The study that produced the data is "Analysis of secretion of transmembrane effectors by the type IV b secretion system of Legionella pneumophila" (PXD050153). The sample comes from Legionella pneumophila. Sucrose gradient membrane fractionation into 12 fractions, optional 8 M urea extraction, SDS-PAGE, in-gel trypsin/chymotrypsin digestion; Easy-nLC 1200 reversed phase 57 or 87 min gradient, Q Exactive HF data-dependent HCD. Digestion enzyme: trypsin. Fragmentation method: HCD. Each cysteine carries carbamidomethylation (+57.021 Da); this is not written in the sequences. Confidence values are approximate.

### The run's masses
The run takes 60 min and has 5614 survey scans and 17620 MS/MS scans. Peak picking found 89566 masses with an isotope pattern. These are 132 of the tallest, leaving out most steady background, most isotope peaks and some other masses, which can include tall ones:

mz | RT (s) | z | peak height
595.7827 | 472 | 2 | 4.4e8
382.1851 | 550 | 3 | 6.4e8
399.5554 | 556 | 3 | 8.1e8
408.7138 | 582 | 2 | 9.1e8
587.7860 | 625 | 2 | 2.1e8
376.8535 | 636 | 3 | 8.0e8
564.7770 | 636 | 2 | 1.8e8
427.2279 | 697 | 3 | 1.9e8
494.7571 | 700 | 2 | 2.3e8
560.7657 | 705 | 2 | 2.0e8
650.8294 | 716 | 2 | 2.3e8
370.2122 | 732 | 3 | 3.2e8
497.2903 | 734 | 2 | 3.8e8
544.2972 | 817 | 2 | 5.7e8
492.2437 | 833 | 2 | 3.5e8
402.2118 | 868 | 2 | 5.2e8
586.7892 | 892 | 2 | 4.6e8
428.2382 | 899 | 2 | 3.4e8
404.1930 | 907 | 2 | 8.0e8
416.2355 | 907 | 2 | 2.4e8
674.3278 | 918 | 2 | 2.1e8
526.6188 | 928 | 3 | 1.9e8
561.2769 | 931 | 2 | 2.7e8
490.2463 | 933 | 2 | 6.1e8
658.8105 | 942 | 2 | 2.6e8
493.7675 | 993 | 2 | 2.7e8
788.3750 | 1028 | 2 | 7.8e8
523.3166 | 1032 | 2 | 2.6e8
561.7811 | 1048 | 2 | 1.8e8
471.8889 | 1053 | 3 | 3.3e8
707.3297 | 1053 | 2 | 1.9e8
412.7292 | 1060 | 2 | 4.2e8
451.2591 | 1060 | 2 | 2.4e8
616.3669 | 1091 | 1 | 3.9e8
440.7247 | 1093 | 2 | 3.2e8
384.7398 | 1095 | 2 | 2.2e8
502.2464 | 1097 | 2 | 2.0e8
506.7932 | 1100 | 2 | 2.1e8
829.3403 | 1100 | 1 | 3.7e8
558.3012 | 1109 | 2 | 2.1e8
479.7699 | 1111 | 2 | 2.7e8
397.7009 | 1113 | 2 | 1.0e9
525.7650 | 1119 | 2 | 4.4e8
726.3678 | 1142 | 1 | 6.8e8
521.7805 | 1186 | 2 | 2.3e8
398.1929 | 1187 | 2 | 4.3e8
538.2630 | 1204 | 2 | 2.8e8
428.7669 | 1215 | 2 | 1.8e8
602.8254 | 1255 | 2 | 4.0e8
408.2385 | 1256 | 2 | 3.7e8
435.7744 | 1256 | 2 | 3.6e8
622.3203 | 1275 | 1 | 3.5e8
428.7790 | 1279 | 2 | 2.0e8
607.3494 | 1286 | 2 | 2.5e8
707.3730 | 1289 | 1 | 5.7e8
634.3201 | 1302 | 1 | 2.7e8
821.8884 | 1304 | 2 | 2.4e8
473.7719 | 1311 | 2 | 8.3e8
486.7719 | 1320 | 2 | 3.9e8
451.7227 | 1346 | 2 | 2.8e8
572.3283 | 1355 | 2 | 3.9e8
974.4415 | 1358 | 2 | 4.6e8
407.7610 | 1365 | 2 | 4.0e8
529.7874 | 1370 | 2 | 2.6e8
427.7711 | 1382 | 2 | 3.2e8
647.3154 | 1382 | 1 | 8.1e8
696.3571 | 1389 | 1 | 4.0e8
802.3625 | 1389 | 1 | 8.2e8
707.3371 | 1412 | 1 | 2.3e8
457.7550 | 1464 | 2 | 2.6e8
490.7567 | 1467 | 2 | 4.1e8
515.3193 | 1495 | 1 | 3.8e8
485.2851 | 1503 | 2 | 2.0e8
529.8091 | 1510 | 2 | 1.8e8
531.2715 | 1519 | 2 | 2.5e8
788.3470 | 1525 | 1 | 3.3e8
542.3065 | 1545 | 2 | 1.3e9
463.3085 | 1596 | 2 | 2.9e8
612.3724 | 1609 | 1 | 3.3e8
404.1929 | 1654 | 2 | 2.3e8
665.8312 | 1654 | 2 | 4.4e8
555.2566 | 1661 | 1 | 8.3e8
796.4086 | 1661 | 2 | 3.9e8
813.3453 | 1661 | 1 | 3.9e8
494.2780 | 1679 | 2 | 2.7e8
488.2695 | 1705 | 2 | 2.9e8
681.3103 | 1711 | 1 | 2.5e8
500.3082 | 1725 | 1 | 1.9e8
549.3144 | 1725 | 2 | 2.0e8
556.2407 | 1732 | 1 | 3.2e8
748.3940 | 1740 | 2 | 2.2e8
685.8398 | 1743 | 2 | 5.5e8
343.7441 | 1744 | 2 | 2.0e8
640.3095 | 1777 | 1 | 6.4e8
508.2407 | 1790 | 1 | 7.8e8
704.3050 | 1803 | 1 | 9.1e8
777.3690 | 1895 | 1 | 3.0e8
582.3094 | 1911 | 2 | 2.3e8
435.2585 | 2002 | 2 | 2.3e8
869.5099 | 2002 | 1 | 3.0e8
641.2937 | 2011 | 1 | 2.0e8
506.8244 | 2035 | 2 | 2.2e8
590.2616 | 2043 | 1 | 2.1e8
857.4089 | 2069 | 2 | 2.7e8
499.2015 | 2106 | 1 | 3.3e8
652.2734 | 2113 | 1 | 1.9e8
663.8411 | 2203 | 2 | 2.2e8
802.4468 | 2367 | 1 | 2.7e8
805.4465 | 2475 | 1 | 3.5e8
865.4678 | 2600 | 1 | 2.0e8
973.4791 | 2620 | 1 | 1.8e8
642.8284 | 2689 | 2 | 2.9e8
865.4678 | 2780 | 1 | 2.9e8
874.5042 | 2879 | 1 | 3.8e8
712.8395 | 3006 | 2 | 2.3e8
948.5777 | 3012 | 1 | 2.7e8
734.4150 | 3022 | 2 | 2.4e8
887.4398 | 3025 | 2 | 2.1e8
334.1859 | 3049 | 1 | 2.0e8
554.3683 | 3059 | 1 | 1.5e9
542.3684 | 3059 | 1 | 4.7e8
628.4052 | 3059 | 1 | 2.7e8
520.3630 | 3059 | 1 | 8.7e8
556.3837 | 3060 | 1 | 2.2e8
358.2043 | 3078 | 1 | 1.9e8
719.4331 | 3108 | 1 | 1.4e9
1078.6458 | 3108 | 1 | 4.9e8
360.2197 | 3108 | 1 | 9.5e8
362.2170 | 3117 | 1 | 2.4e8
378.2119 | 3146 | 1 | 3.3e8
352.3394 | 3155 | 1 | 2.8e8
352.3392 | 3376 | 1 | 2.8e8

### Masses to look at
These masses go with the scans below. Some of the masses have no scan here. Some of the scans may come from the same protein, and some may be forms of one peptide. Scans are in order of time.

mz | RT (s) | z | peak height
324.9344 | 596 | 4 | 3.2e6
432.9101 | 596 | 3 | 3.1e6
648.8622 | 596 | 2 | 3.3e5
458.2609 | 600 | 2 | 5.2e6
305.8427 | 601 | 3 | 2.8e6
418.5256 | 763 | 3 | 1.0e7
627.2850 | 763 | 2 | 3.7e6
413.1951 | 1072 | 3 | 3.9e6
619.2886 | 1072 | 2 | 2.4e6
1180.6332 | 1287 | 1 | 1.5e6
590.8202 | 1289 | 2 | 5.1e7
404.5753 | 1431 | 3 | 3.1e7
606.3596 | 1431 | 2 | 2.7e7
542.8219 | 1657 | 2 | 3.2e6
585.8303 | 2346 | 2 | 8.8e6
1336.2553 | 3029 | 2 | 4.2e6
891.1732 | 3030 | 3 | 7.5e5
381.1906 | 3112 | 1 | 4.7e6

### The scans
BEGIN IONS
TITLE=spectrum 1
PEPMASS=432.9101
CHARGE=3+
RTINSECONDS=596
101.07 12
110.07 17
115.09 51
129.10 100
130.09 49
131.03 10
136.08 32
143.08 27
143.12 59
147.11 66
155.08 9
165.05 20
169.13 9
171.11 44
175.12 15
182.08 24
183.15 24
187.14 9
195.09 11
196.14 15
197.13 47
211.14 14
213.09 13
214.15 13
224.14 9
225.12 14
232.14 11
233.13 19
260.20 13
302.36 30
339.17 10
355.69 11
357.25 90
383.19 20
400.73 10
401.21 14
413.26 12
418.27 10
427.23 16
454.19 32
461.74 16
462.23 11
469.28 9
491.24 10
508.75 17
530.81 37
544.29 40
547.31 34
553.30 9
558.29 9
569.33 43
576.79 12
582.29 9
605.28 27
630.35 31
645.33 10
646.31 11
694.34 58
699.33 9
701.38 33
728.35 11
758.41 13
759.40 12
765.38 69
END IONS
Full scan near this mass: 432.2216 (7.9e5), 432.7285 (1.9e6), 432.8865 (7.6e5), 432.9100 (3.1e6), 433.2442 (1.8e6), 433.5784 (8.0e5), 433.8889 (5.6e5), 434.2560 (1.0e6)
Fragment annotation: y1 +K = 147.11 | y2 +I = 260.20 | y3 +P = 357.25 | y5 +PD = 569.33 | y7(2+) +KK = 413.26 | y1-H2O = 129.10 | y1-NH3 = 130.09 | b2-H2O = 224.14 | b2-NH3 = 225.12 | b3-H2O = 339.17 | b4-H2O = 454.19 | b5-H2O = 582.29 | b6-H2O(2+) = 355.69 | b8-H2O(2+) = 461.74 | b8-NH3(2+) = 462.23 | a1 = 101.07 | a2 = 214.15 | prec-NH3(3+) = 427.23 | int(DKKP) = 469.28
Sequence: QLDDKKPDPIK - 99%
Source protein: Zinc metalloprotease (rseP, A0AAN5PJN1)

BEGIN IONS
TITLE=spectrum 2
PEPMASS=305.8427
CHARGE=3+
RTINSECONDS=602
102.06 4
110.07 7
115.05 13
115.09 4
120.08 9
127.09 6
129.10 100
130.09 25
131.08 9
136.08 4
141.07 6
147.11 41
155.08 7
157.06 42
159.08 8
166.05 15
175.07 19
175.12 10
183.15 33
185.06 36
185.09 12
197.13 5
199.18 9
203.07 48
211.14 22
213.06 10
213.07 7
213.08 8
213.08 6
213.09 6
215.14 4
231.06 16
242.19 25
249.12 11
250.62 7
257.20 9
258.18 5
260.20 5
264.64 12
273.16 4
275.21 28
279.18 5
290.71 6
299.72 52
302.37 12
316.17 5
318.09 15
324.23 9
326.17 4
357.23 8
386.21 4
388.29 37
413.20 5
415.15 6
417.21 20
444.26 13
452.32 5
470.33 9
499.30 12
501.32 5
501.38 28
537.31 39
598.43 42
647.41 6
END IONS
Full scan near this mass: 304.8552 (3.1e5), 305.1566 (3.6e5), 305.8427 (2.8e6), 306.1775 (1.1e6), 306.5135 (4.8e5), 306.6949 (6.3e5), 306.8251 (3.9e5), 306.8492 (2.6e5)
Fragment annotation: y1 +K = 147.11 | y2 +K = 275.21 | y3 +I = 388.29 | y4 +I = 501.38 | y5 +P = 598.43 | y5(2+) = 299.72 | y6(2+) +D = 357.23 | b2 +SD = 203.07 | b3 +D = 318.09 | b4 +P = 415.15 | y1-H2O = 129.10 | y1-NH3 = 130.09 | y2-H2O = 257.20 | y2-NH3 = 258.18 | b2-H2O = 185.06 | a2 = 175.07 | int(PII) = 324.23 | int(DPI) = 326.17 | int(PIIK) = 452.32
Sequence: SDDPIIKK - 99%
Source protein: Lipoprotein (JBJ86_06510, A0AAN5Q350)

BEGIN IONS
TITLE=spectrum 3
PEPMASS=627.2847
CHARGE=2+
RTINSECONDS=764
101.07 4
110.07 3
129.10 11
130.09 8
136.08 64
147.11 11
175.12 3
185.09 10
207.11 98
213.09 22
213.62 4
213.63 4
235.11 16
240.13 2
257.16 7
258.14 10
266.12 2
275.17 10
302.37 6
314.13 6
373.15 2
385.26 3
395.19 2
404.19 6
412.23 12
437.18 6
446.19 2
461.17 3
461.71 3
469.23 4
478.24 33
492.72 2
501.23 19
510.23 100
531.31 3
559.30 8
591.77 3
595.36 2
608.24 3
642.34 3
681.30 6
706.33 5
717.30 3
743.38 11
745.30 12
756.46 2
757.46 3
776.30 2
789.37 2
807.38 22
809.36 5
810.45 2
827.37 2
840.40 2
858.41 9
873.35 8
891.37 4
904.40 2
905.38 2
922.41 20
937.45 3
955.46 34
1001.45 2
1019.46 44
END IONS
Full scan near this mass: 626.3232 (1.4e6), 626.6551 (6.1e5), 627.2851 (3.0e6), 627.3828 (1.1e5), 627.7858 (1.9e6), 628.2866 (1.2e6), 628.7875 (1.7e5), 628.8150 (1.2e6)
Fragment annotation: y1 +K = 147.11 | y2 +Q = 275.17 | y3 +H = 412.23 | y4 +F = 559.30 | y5 +M[Oxidation] = 706.33 | y6 +T = 807.38 | y6(2+) = 404.19 | y7 +D = 922.41 | y7(2+) = 461.71 | y8 +P = 1019.46 | y8(2+) = 510.23 | y9(2+) +Y = 591.77 | b2 +AY = 235.11 | y1-H2O = 129.10 | y1-NH3 = 130.09 | y2-H2O = 257.16 | y2-NH3 = 258.14 | y5-CH4SO = 642.34 | y6-CH4SO = 743.38 | y6-H2O = 789.37 | y6-H2O(2+) = 395.19 | y7-CH4SO = 858.41 | y7-H2O = 904.40 | y7-NH3 = 905.38 | y8-CH4SO = 955.46 | y8-H2O = 1001.45 | y8-CH4SO(2+) = 478.24 | y8-H2O(2+) = 501.23 | a2 = 207.11 | int(PD-CO) = 185.09 | int(PD) = 213.09 | int(HQ) = 266.12 | int(PDT) = 314.13 | int(PDTM[Oxidation]) = 461.17 | int(PDTM[Oxidation]F) = 608.24 | int(PDTM[Oxidation]FH) = 745.30 | imm. Q = 101.07 | imm. H = 110.07 | imm. Y = 136.08
Sequence: AYPDTM[Oxidation]FHQK - 99%
Source protein: Lipoprotein (JBJ86_06510, A0AAN5Q350)

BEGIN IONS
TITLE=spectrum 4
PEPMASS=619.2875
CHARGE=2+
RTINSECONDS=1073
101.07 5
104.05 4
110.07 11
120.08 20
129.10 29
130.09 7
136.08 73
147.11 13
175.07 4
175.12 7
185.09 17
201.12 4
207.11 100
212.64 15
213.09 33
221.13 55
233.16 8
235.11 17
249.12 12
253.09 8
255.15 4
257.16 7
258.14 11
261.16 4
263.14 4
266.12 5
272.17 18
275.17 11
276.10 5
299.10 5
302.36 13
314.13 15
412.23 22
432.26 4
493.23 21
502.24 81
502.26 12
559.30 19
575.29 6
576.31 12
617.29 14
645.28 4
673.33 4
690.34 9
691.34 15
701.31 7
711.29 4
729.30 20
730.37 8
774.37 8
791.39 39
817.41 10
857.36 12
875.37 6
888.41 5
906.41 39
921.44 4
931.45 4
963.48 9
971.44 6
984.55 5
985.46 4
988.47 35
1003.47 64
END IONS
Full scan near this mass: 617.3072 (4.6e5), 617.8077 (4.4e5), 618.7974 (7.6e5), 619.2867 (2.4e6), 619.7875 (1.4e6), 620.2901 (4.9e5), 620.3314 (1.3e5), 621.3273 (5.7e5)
Against scan 3, this peptide measures about 15.99 Da lighter. The peaks in common include that scan's b2, y1, y2, y3 and y4. Shifted by that mass, divided by the ion's charge: scan 3's y5 to 690.34, y6 to 791.39, y7 to 906.41, y8 to 1003.47, y8(2+) to 502.24.
Fragment annotation: y1 +K = 147.11 | y2 +Q = 275.17 | y3 +H = 412.23 | y4 +F = 559.30 | y5 +M = 690.34 | y6 +T = 791.39 | y7 +D = 906.41 | y8 +P = 1003.47 | y8(2+) = 502.24 | b2 +AY = 235.11 | y1-H2O = 129.10 | y1-NH3 = 130.09 | y2-H2O = 257.16 | y2-NH3 = 258.14 | y7-H2O = 888.41 | y8-H2O = 985.46 | y8-H2O(2+) = 493.23 | a2 = 207.11 | int(PD-CO) = 185.09 | int(PD) = 213.09 | int(HQ) = 266.12 | int(PDT) = 314.13 | int(PDTMFH) = 729.30 | imm. Q = 101.07 | imm. M = 104.05 | imm. H = 110.07 | imm. F = 120.08 | imm. Y = 136.08
Sequence: AYPDTMFHQK - 99%
Source protein: Lipoprotein (JBJ86_06510, A0AAN5Q350)

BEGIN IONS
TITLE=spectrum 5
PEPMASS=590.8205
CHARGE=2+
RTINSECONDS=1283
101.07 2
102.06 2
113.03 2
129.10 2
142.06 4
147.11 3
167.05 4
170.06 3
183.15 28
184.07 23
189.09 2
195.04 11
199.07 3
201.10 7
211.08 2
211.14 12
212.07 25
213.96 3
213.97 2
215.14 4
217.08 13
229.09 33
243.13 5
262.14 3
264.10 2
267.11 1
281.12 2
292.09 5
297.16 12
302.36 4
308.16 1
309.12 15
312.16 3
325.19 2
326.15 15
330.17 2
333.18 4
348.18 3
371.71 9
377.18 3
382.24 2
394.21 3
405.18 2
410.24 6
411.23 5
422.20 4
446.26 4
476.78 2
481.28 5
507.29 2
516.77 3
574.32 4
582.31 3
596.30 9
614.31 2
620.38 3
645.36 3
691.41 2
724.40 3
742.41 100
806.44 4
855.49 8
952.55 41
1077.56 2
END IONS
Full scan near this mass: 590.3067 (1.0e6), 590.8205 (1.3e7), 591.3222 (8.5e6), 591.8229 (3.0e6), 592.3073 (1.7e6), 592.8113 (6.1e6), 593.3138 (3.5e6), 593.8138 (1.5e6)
Fragment annotation: y1 +K = 147.11 | y2 +D = 262.14 | y3 +A = 333.18 | y4 +L = 446.26 | y5 +Q = 574.32 | y6 +A = 645.36 | y7 +P = 742.41 | y7(2+) = 371.71 | y8 +L = 855.49 | y9 +P = 952.55 | y9(2+) = 476.78 | b2 +NN = 229.09 | b3 +P = 326.15 | y1-H2O = 129.10 | y7-H2O = 724.40 | b2-H2O = 211.08 | b2-NH3 = 212.07 | b3-NH3 = 309.12 | b4-NH3 = 422.20 | a2 = 201.10 | prec-NH3(2+) = 582.31 | int(PL-CO) = 183.15 | int(PL) = 211.14 | int(PAQ) = 297.16 | int(NPL) = 325.19 | int(LPAQ) = 410.24 | int(PAQLA) = 481.28 | int(PLPAQ) = 507.29 | int(PAQLAD) = 596.30 | int(PLPAQL) = 620.38 | imm. Q = 101.07
Sequence: NNPLPAQLADK - 99%
Source protein: Lipoprotein (JBJ86_06510, A0AAN5Q350)

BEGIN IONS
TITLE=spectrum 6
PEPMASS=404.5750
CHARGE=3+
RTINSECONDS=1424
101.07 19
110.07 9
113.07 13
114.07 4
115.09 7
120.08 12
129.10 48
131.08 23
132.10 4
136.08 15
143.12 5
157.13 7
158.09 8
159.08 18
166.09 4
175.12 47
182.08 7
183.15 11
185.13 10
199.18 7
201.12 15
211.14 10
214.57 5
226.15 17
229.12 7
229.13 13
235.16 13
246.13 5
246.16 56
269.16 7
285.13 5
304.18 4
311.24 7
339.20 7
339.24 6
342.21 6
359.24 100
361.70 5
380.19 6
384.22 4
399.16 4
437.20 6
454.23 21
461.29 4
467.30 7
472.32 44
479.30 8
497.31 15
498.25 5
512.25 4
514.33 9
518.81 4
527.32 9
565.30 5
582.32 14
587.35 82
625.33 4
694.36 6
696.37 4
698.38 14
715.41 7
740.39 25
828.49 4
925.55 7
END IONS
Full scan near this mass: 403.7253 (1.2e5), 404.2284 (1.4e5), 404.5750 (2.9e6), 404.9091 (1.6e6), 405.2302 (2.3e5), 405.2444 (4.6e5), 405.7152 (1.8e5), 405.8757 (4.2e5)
Fragment annotation: y1 +R = 175.12 | y2 +A = 246.16 | y3 +I = 359.24 | y4 +L = 472.32 | y5 +D = 587.35 | y6 +Q = 715.41 | y7 +L = 828.49 | y8 +P = 925.55 | y9(2+) +K = 527.32 | b2 +GT = 159.08 | b4 +KP = 384.22 | b5 +L = 497.31 | b7 +QD = 740.39 | y1-NH3 = 158.09 | y2-NH3 = 229.13 | y3-NH3 = 342.21 | y6-NH3 = 698.38 | y9-NH3(2+) = 518.81 | b3-H2O = 269.16 | b5-H2O = 479.30 | b6-H2O(2+) = 304.18 | b7-H2O(2+) = 361.70 | a2 = 131.08 | int(IA-CO) = 157.13 | int(PL-CO) = 183.15 | int(IA) = 185.13 | int(DL-CO) = 201.12 | int(PL) = 211.14 | int(KP) = 226.15 | int(DL) = 229.12 | int(PLQ) = 339.20 | int(KPL) = 339.24 | int(PLQD) = 454.23 | int(KPLQ) = 467.30 | imm. Q = 101.07
Sequence: GTKPLQDLIAR - 99%
Source protein: Lipoprotein (JBJ86_06510, A0AAN5Q350)

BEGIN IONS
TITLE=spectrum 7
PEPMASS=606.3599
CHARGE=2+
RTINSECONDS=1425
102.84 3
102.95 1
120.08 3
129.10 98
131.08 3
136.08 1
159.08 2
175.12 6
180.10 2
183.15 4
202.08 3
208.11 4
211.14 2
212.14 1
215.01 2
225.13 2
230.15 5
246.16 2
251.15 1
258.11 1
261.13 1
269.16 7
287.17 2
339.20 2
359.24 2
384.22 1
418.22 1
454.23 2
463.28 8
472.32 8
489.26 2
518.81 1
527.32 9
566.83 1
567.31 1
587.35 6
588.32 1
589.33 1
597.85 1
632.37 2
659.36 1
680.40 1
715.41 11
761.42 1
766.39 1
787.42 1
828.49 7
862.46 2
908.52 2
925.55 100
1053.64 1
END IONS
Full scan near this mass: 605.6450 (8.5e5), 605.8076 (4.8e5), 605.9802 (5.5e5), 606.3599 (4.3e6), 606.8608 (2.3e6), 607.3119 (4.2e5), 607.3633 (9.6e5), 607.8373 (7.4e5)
Same neutral mass as scan 6, at another charge and at about the same time. The peaks in common include scan 6's y2, y3, y4, y5, y6, y7, y8 and y9(2+).
Fragment annotation: y1 +R = 175.12 | y2 +A = 246.16 | y3 +I = 359.24 | y4 +L = 472.32 | y5 +D = 587.35 | y6 +Q = 715.41 | y7 +L = 828.49 | y8 +P = 925.55 | y8(2+) = 463.28 | y9 +K = 1053.64 | y9(2+) = 527.32 | b2 +GT = 159.08 | b3 +K = 287.17 | b4 +P = 384.22 | y8-NH3 = 908.52 | y9-NH3(2+) = 518.81 | b3-H2O = 269.16 | a2 = 131.08 | prec-NH3(2+) = 597.85 | int(PL-CO) = 183.15 | int(PL) = 211.14 | int(TK-H2O) = 212.14 | int(TK) = 230.15 | int(PLQ) = 339.20 | int(PLQD) = 454.23 | int(PLQDL) = 567.31 | int(PLQDLI) = 680.40
Sequence: GTKPLQDLIAR - 99%
Source protein: Lipoprotein (JBJ86_06510, A0AAN5Q350)

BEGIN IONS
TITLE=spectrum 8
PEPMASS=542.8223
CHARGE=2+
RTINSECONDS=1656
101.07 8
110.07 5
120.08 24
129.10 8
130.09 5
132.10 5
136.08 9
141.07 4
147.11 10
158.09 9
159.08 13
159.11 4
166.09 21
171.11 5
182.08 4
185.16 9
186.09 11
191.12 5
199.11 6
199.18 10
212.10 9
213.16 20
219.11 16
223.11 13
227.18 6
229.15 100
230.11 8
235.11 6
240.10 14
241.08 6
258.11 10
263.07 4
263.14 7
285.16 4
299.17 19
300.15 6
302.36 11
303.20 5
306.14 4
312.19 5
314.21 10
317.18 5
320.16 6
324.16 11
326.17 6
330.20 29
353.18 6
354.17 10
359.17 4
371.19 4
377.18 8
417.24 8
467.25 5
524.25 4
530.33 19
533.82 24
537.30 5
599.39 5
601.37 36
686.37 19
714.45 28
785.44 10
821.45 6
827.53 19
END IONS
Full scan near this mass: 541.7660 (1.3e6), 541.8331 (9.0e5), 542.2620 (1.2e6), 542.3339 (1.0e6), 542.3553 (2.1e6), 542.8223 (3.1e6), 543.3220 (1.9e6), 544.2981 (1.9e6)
Fragment annotation: y1 +K = 147.11 | y3 +GV = 303.20 | y4 +N = 417.24 | y5 +L = 530.33 | y6 +A = 601.37 | y7 +L = 714.45 | y8 +I = 827.53 | b2 +QE = 258.11 | b3 +I = 371.19 | y1-H2O = 129.10 | y1-NH3 = 130.09 | y2-NH3 = 229.15 | b2-H2O = 240.10 | b2-NH3 = 241.08 | b3-H2O = 353.18 | b3-NH3 = 354.17 | b4-NH3 = 467.25 | b5-H2O = 537.30 | b8-H2O = 821.45 | a1 = 101.07 | a2 = 230.11 | prec-H2O(2+) = 533.82 | int(IL-CO) = 199.18 | int(IL) = 227.18 | int(LNG) = 285.16 | int(ALN) = 299.17
Sequence: QEILALNGVK - 50%; QEIIALNGVK - 50%
Source protein: Zinc metalloprotease (rseP, A0AAN5PJN1)

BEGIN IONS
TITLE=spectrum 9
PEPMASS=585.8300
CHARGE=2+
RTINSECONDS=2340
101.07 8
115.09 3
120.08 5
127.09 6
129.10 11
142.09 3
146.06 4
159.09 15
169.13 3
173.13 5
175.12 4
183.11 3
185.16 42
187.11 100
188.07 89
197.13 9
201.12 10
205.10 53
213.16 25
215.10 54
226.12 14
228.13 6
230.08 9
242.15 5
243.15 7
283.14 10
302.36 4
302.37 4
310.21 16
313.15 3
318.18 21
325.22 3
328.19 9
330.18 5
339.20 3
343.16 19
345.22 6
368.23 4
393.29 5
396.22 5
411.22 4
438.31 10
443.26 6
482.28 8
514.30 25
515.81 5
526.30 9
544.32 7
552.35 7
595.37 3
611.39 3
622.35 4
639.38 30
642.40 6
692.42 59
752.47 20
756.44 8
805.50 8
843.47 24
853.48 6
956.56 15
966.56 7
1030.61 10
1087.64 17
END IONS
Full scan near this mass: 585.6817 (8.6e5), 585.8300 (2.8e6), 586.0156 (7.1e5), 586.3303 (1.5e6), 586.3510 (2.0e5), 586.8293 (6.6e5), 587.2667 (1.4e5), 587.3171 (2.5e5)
Fragment annotation: y1 +W = 205.10 | y2 +L = 318.18 | y4 +PV = 514.30 | y5 +K = 642.40 | y6 +N = 756.44 | y7 +S = 843.47 | y8 +L = 956.56 | b2 +DV = 215.10 | b3 +L = 328.19 | b8 = 853.48 | b9 +L = 966.56 | a2 = 187.11 | int(PVL) = 310.21 | int(KPV) = 325.22 | int(SNK) = 330.18 | int(KPVL) = 438.31 | int(LSNK) = 443.26 | imm. W = 159.09
Sequence: DVLSNKPVLW - 99%
Source protein: Lipoprotein (JBJ86_06510, A0AAN5Q350)

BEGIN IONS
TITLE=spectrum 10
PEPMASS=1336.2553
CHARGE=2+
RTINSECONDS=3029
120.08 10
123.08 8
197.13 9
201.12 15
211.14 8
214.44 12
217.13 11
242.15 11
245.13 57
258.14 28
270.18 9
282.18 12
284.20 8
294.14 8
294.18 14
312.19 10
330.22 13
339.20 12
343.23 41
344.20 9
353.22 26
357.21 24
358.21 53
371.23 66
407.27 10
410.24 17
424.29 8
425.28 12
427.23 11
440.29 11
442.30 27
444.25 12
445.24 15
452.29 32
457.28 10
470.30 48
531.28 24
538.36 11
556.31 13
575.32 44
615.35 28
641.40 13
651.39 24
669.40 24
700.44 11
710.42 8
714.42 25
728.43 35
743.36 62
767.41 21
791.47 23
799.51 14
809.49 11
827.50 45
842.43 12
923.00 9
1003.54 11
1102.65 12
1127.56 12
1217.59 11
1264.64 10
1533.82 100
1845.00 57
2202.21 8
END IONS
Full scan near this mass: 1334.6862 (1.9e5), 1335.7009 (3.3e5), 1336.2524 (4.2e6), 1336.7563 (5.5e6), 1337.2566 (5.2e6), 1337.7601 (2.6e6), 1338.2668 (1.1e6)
Fragment annotation: y4 = 444.25 | y5 +S = 531.28 | y7 +PD = 743.36 | y8 +V = 842.43 | y11 +GEV = 1127.56 | y15 = 1533.82 | y15(2+) = 767.41 | y18 +PTI = 1845.00 | y18(2+) = 923.00 | y21 +PFI = 2202.21 | b2 +SL = 201.12 | b3 +G = 258.14 | b4 +I = 371.23 | b5 +V = 470.30 | b7 +PF = 714.42 | b8 +I = 827.50 | b4-H2O = 353.22 | b5-H2O = 452.29 | b8-H2O = 809.49 | a4 = 343.23 | a5 = 442.30 | a8 = 799.51 | int(VP) = 197.13 | int(IP) = 211.14 | int(PF-CO) = 217.13 | int(PF) = 245.13 | int(GIV) = 270.18 | int(LGI) = 284.20 | int(IPT-H2O) = 294.18 | int(IPT) = 312.19 | int(VPF) = 344.20 | int(PFI) = 358.21 | int(PPIV) = 407.27 | int(IPTI) = 425.28 | int(IVPF) = 457.28 | int(PFIPT) = 556.31 | int(PFIPTI) = 669.40 | imm. F = 120.08
Sequence: SLGIVPFIPTIPPIVGEVVPDSPAEK - 90%
Source protein: Zinc metalloprotease (rseP, A0AAN5PJN1)

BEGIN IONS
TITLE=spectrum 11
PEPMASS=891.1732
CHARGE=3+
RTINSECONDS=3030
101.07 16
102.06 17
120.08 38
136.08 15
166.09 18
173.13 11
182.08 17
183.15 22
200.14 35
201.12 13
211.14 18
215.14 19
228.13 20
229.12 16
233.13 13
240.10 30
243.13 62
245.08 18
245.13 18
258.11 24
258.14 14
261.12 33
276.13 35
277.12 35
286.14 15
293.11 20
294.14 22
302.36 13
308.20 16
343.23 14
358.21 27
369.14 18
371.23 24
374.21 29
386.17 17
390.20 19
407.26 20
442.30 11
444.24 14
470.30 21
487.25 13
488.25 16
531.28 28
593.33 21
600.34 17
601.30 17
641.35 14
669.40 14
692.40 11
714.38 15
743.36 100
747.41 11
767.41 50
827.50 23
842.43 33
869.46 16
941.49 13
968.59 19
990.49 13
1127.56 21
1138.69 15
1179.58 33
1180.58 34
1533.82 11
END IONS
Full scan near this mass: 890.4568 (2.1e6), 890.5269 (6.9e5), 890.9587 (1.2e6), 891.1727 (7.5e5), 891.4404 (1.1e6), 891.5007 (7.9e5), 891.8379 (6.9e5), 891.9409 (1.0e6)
Same neutral mass as scan 10, in a different charge state and at about the same time. Shared peaks include that scan's b8, y4, y5, y7, y8, y11, y15 and y15(2+).
Fragment annotation: y4 = 444.24 | y5 +S = 531.28 | y7 +PD = 743.36 | y8 +V = 842.43 | y9 +V = 941.49 | y11 +GE = 1127.56 | y15 = 1533.82 | y15(2+) = 767.41 | b2 +SL = 201.12 | b3 +G = 258.14 | b4 +I = 371.23 | b5 +V = 470.30 | b8 +PFI = 827.50 | b11 +PTI = 1138.69 | a2 = 173.13 | a4 = 343.23 | a5 = 442.30 | int(VGE) = 286.14 | int(IPP) = 308.20 | int(PFI) = 358.21 | int(PPIV) = 407.26 | int(PPIVGE) = 593.33 | int(PFIPTI) = 669.40 | imm. E = 102.06 | imm. F = 120.08
Sequence: SLGIVPFIPTIPPIVGEVVPDSPAEK - 90%
Source protein: Zinc metalloprotease (rseP, A0AAN5PJN1)

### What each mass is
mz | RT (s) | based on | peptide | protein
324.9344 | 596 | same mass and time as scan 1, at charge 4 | QLDDKKPDPIK | rseP
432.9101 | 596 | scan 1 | QLDDKKPDPIK | rseP
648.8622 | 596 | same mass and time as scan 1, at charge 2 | QLDDKKPDPIK | rseP
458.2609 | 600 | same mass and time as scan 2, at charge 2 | SDDPIIKK | Lipoprotein (A0AAN5Q350)
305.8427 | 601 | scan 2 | SDDPIIKK | Lipoprotein (A0AAN5Q350)
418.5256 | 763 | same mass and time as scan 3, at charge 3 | AYPDTM[Oxidation]FHQK | Lipoprotein (A0AAN5Q350)
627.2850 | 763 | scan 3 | AYPDTM[Oxidation]FHQK | Lipoprotein (A0AAN5Q350)
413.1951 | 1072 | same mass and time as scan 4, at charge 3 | AYPDTMFHQK | Lipoprotein (A0AAN5Q350)
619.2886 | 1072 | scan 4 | AYPDTMFHQK | Lipoprotein (A0AAN5Q350)
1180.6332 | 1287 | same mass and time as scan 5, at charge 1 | NNPLPAQLADK | Lipoprotein (A0AAN5Q350)
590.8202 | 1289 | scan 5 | NNPLPAQLADK | Lipoprotein (A0AAN5Q350)
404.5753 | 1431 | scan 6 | GTKPLQDLIAR | Lipoprotein (A0AAN5Q350)
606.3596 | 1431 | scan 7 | GTKPLQDLIAR | Lipoprotein (A0AAN5Q350)
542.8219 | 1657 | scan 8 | QEILALNGVK (I or L uncertain) | rseP
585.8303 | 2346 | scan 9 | DVLSNKPVLW | Lipoprotein (A0AAN5Q350)
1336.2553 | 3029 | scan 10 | SLGIVPFIPTIPPIVGEVVPDSPAEK | rseP
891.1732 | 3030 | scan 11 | SLGIVPFIPTIPPIVGEVVPDSPAEK | rseP
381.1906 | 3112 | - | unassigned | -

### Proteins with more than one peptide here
- Scans 1, 8, 10 and 11: 3 peptides of Zinc metalloprotease (rseP, A0AAN5PJN1). These scans cover residues 171-180 and 224-260 of its 475 residues.
- Scans 2, 3, 4, 5, 6, 7 and 9: 5 peptides of Lipoprotein (JBJ86_06510, A0AAN5Q350). These scans cover residues 22-32, 48-55, 67-76, 147-156 and 167-177 of its 401 residues.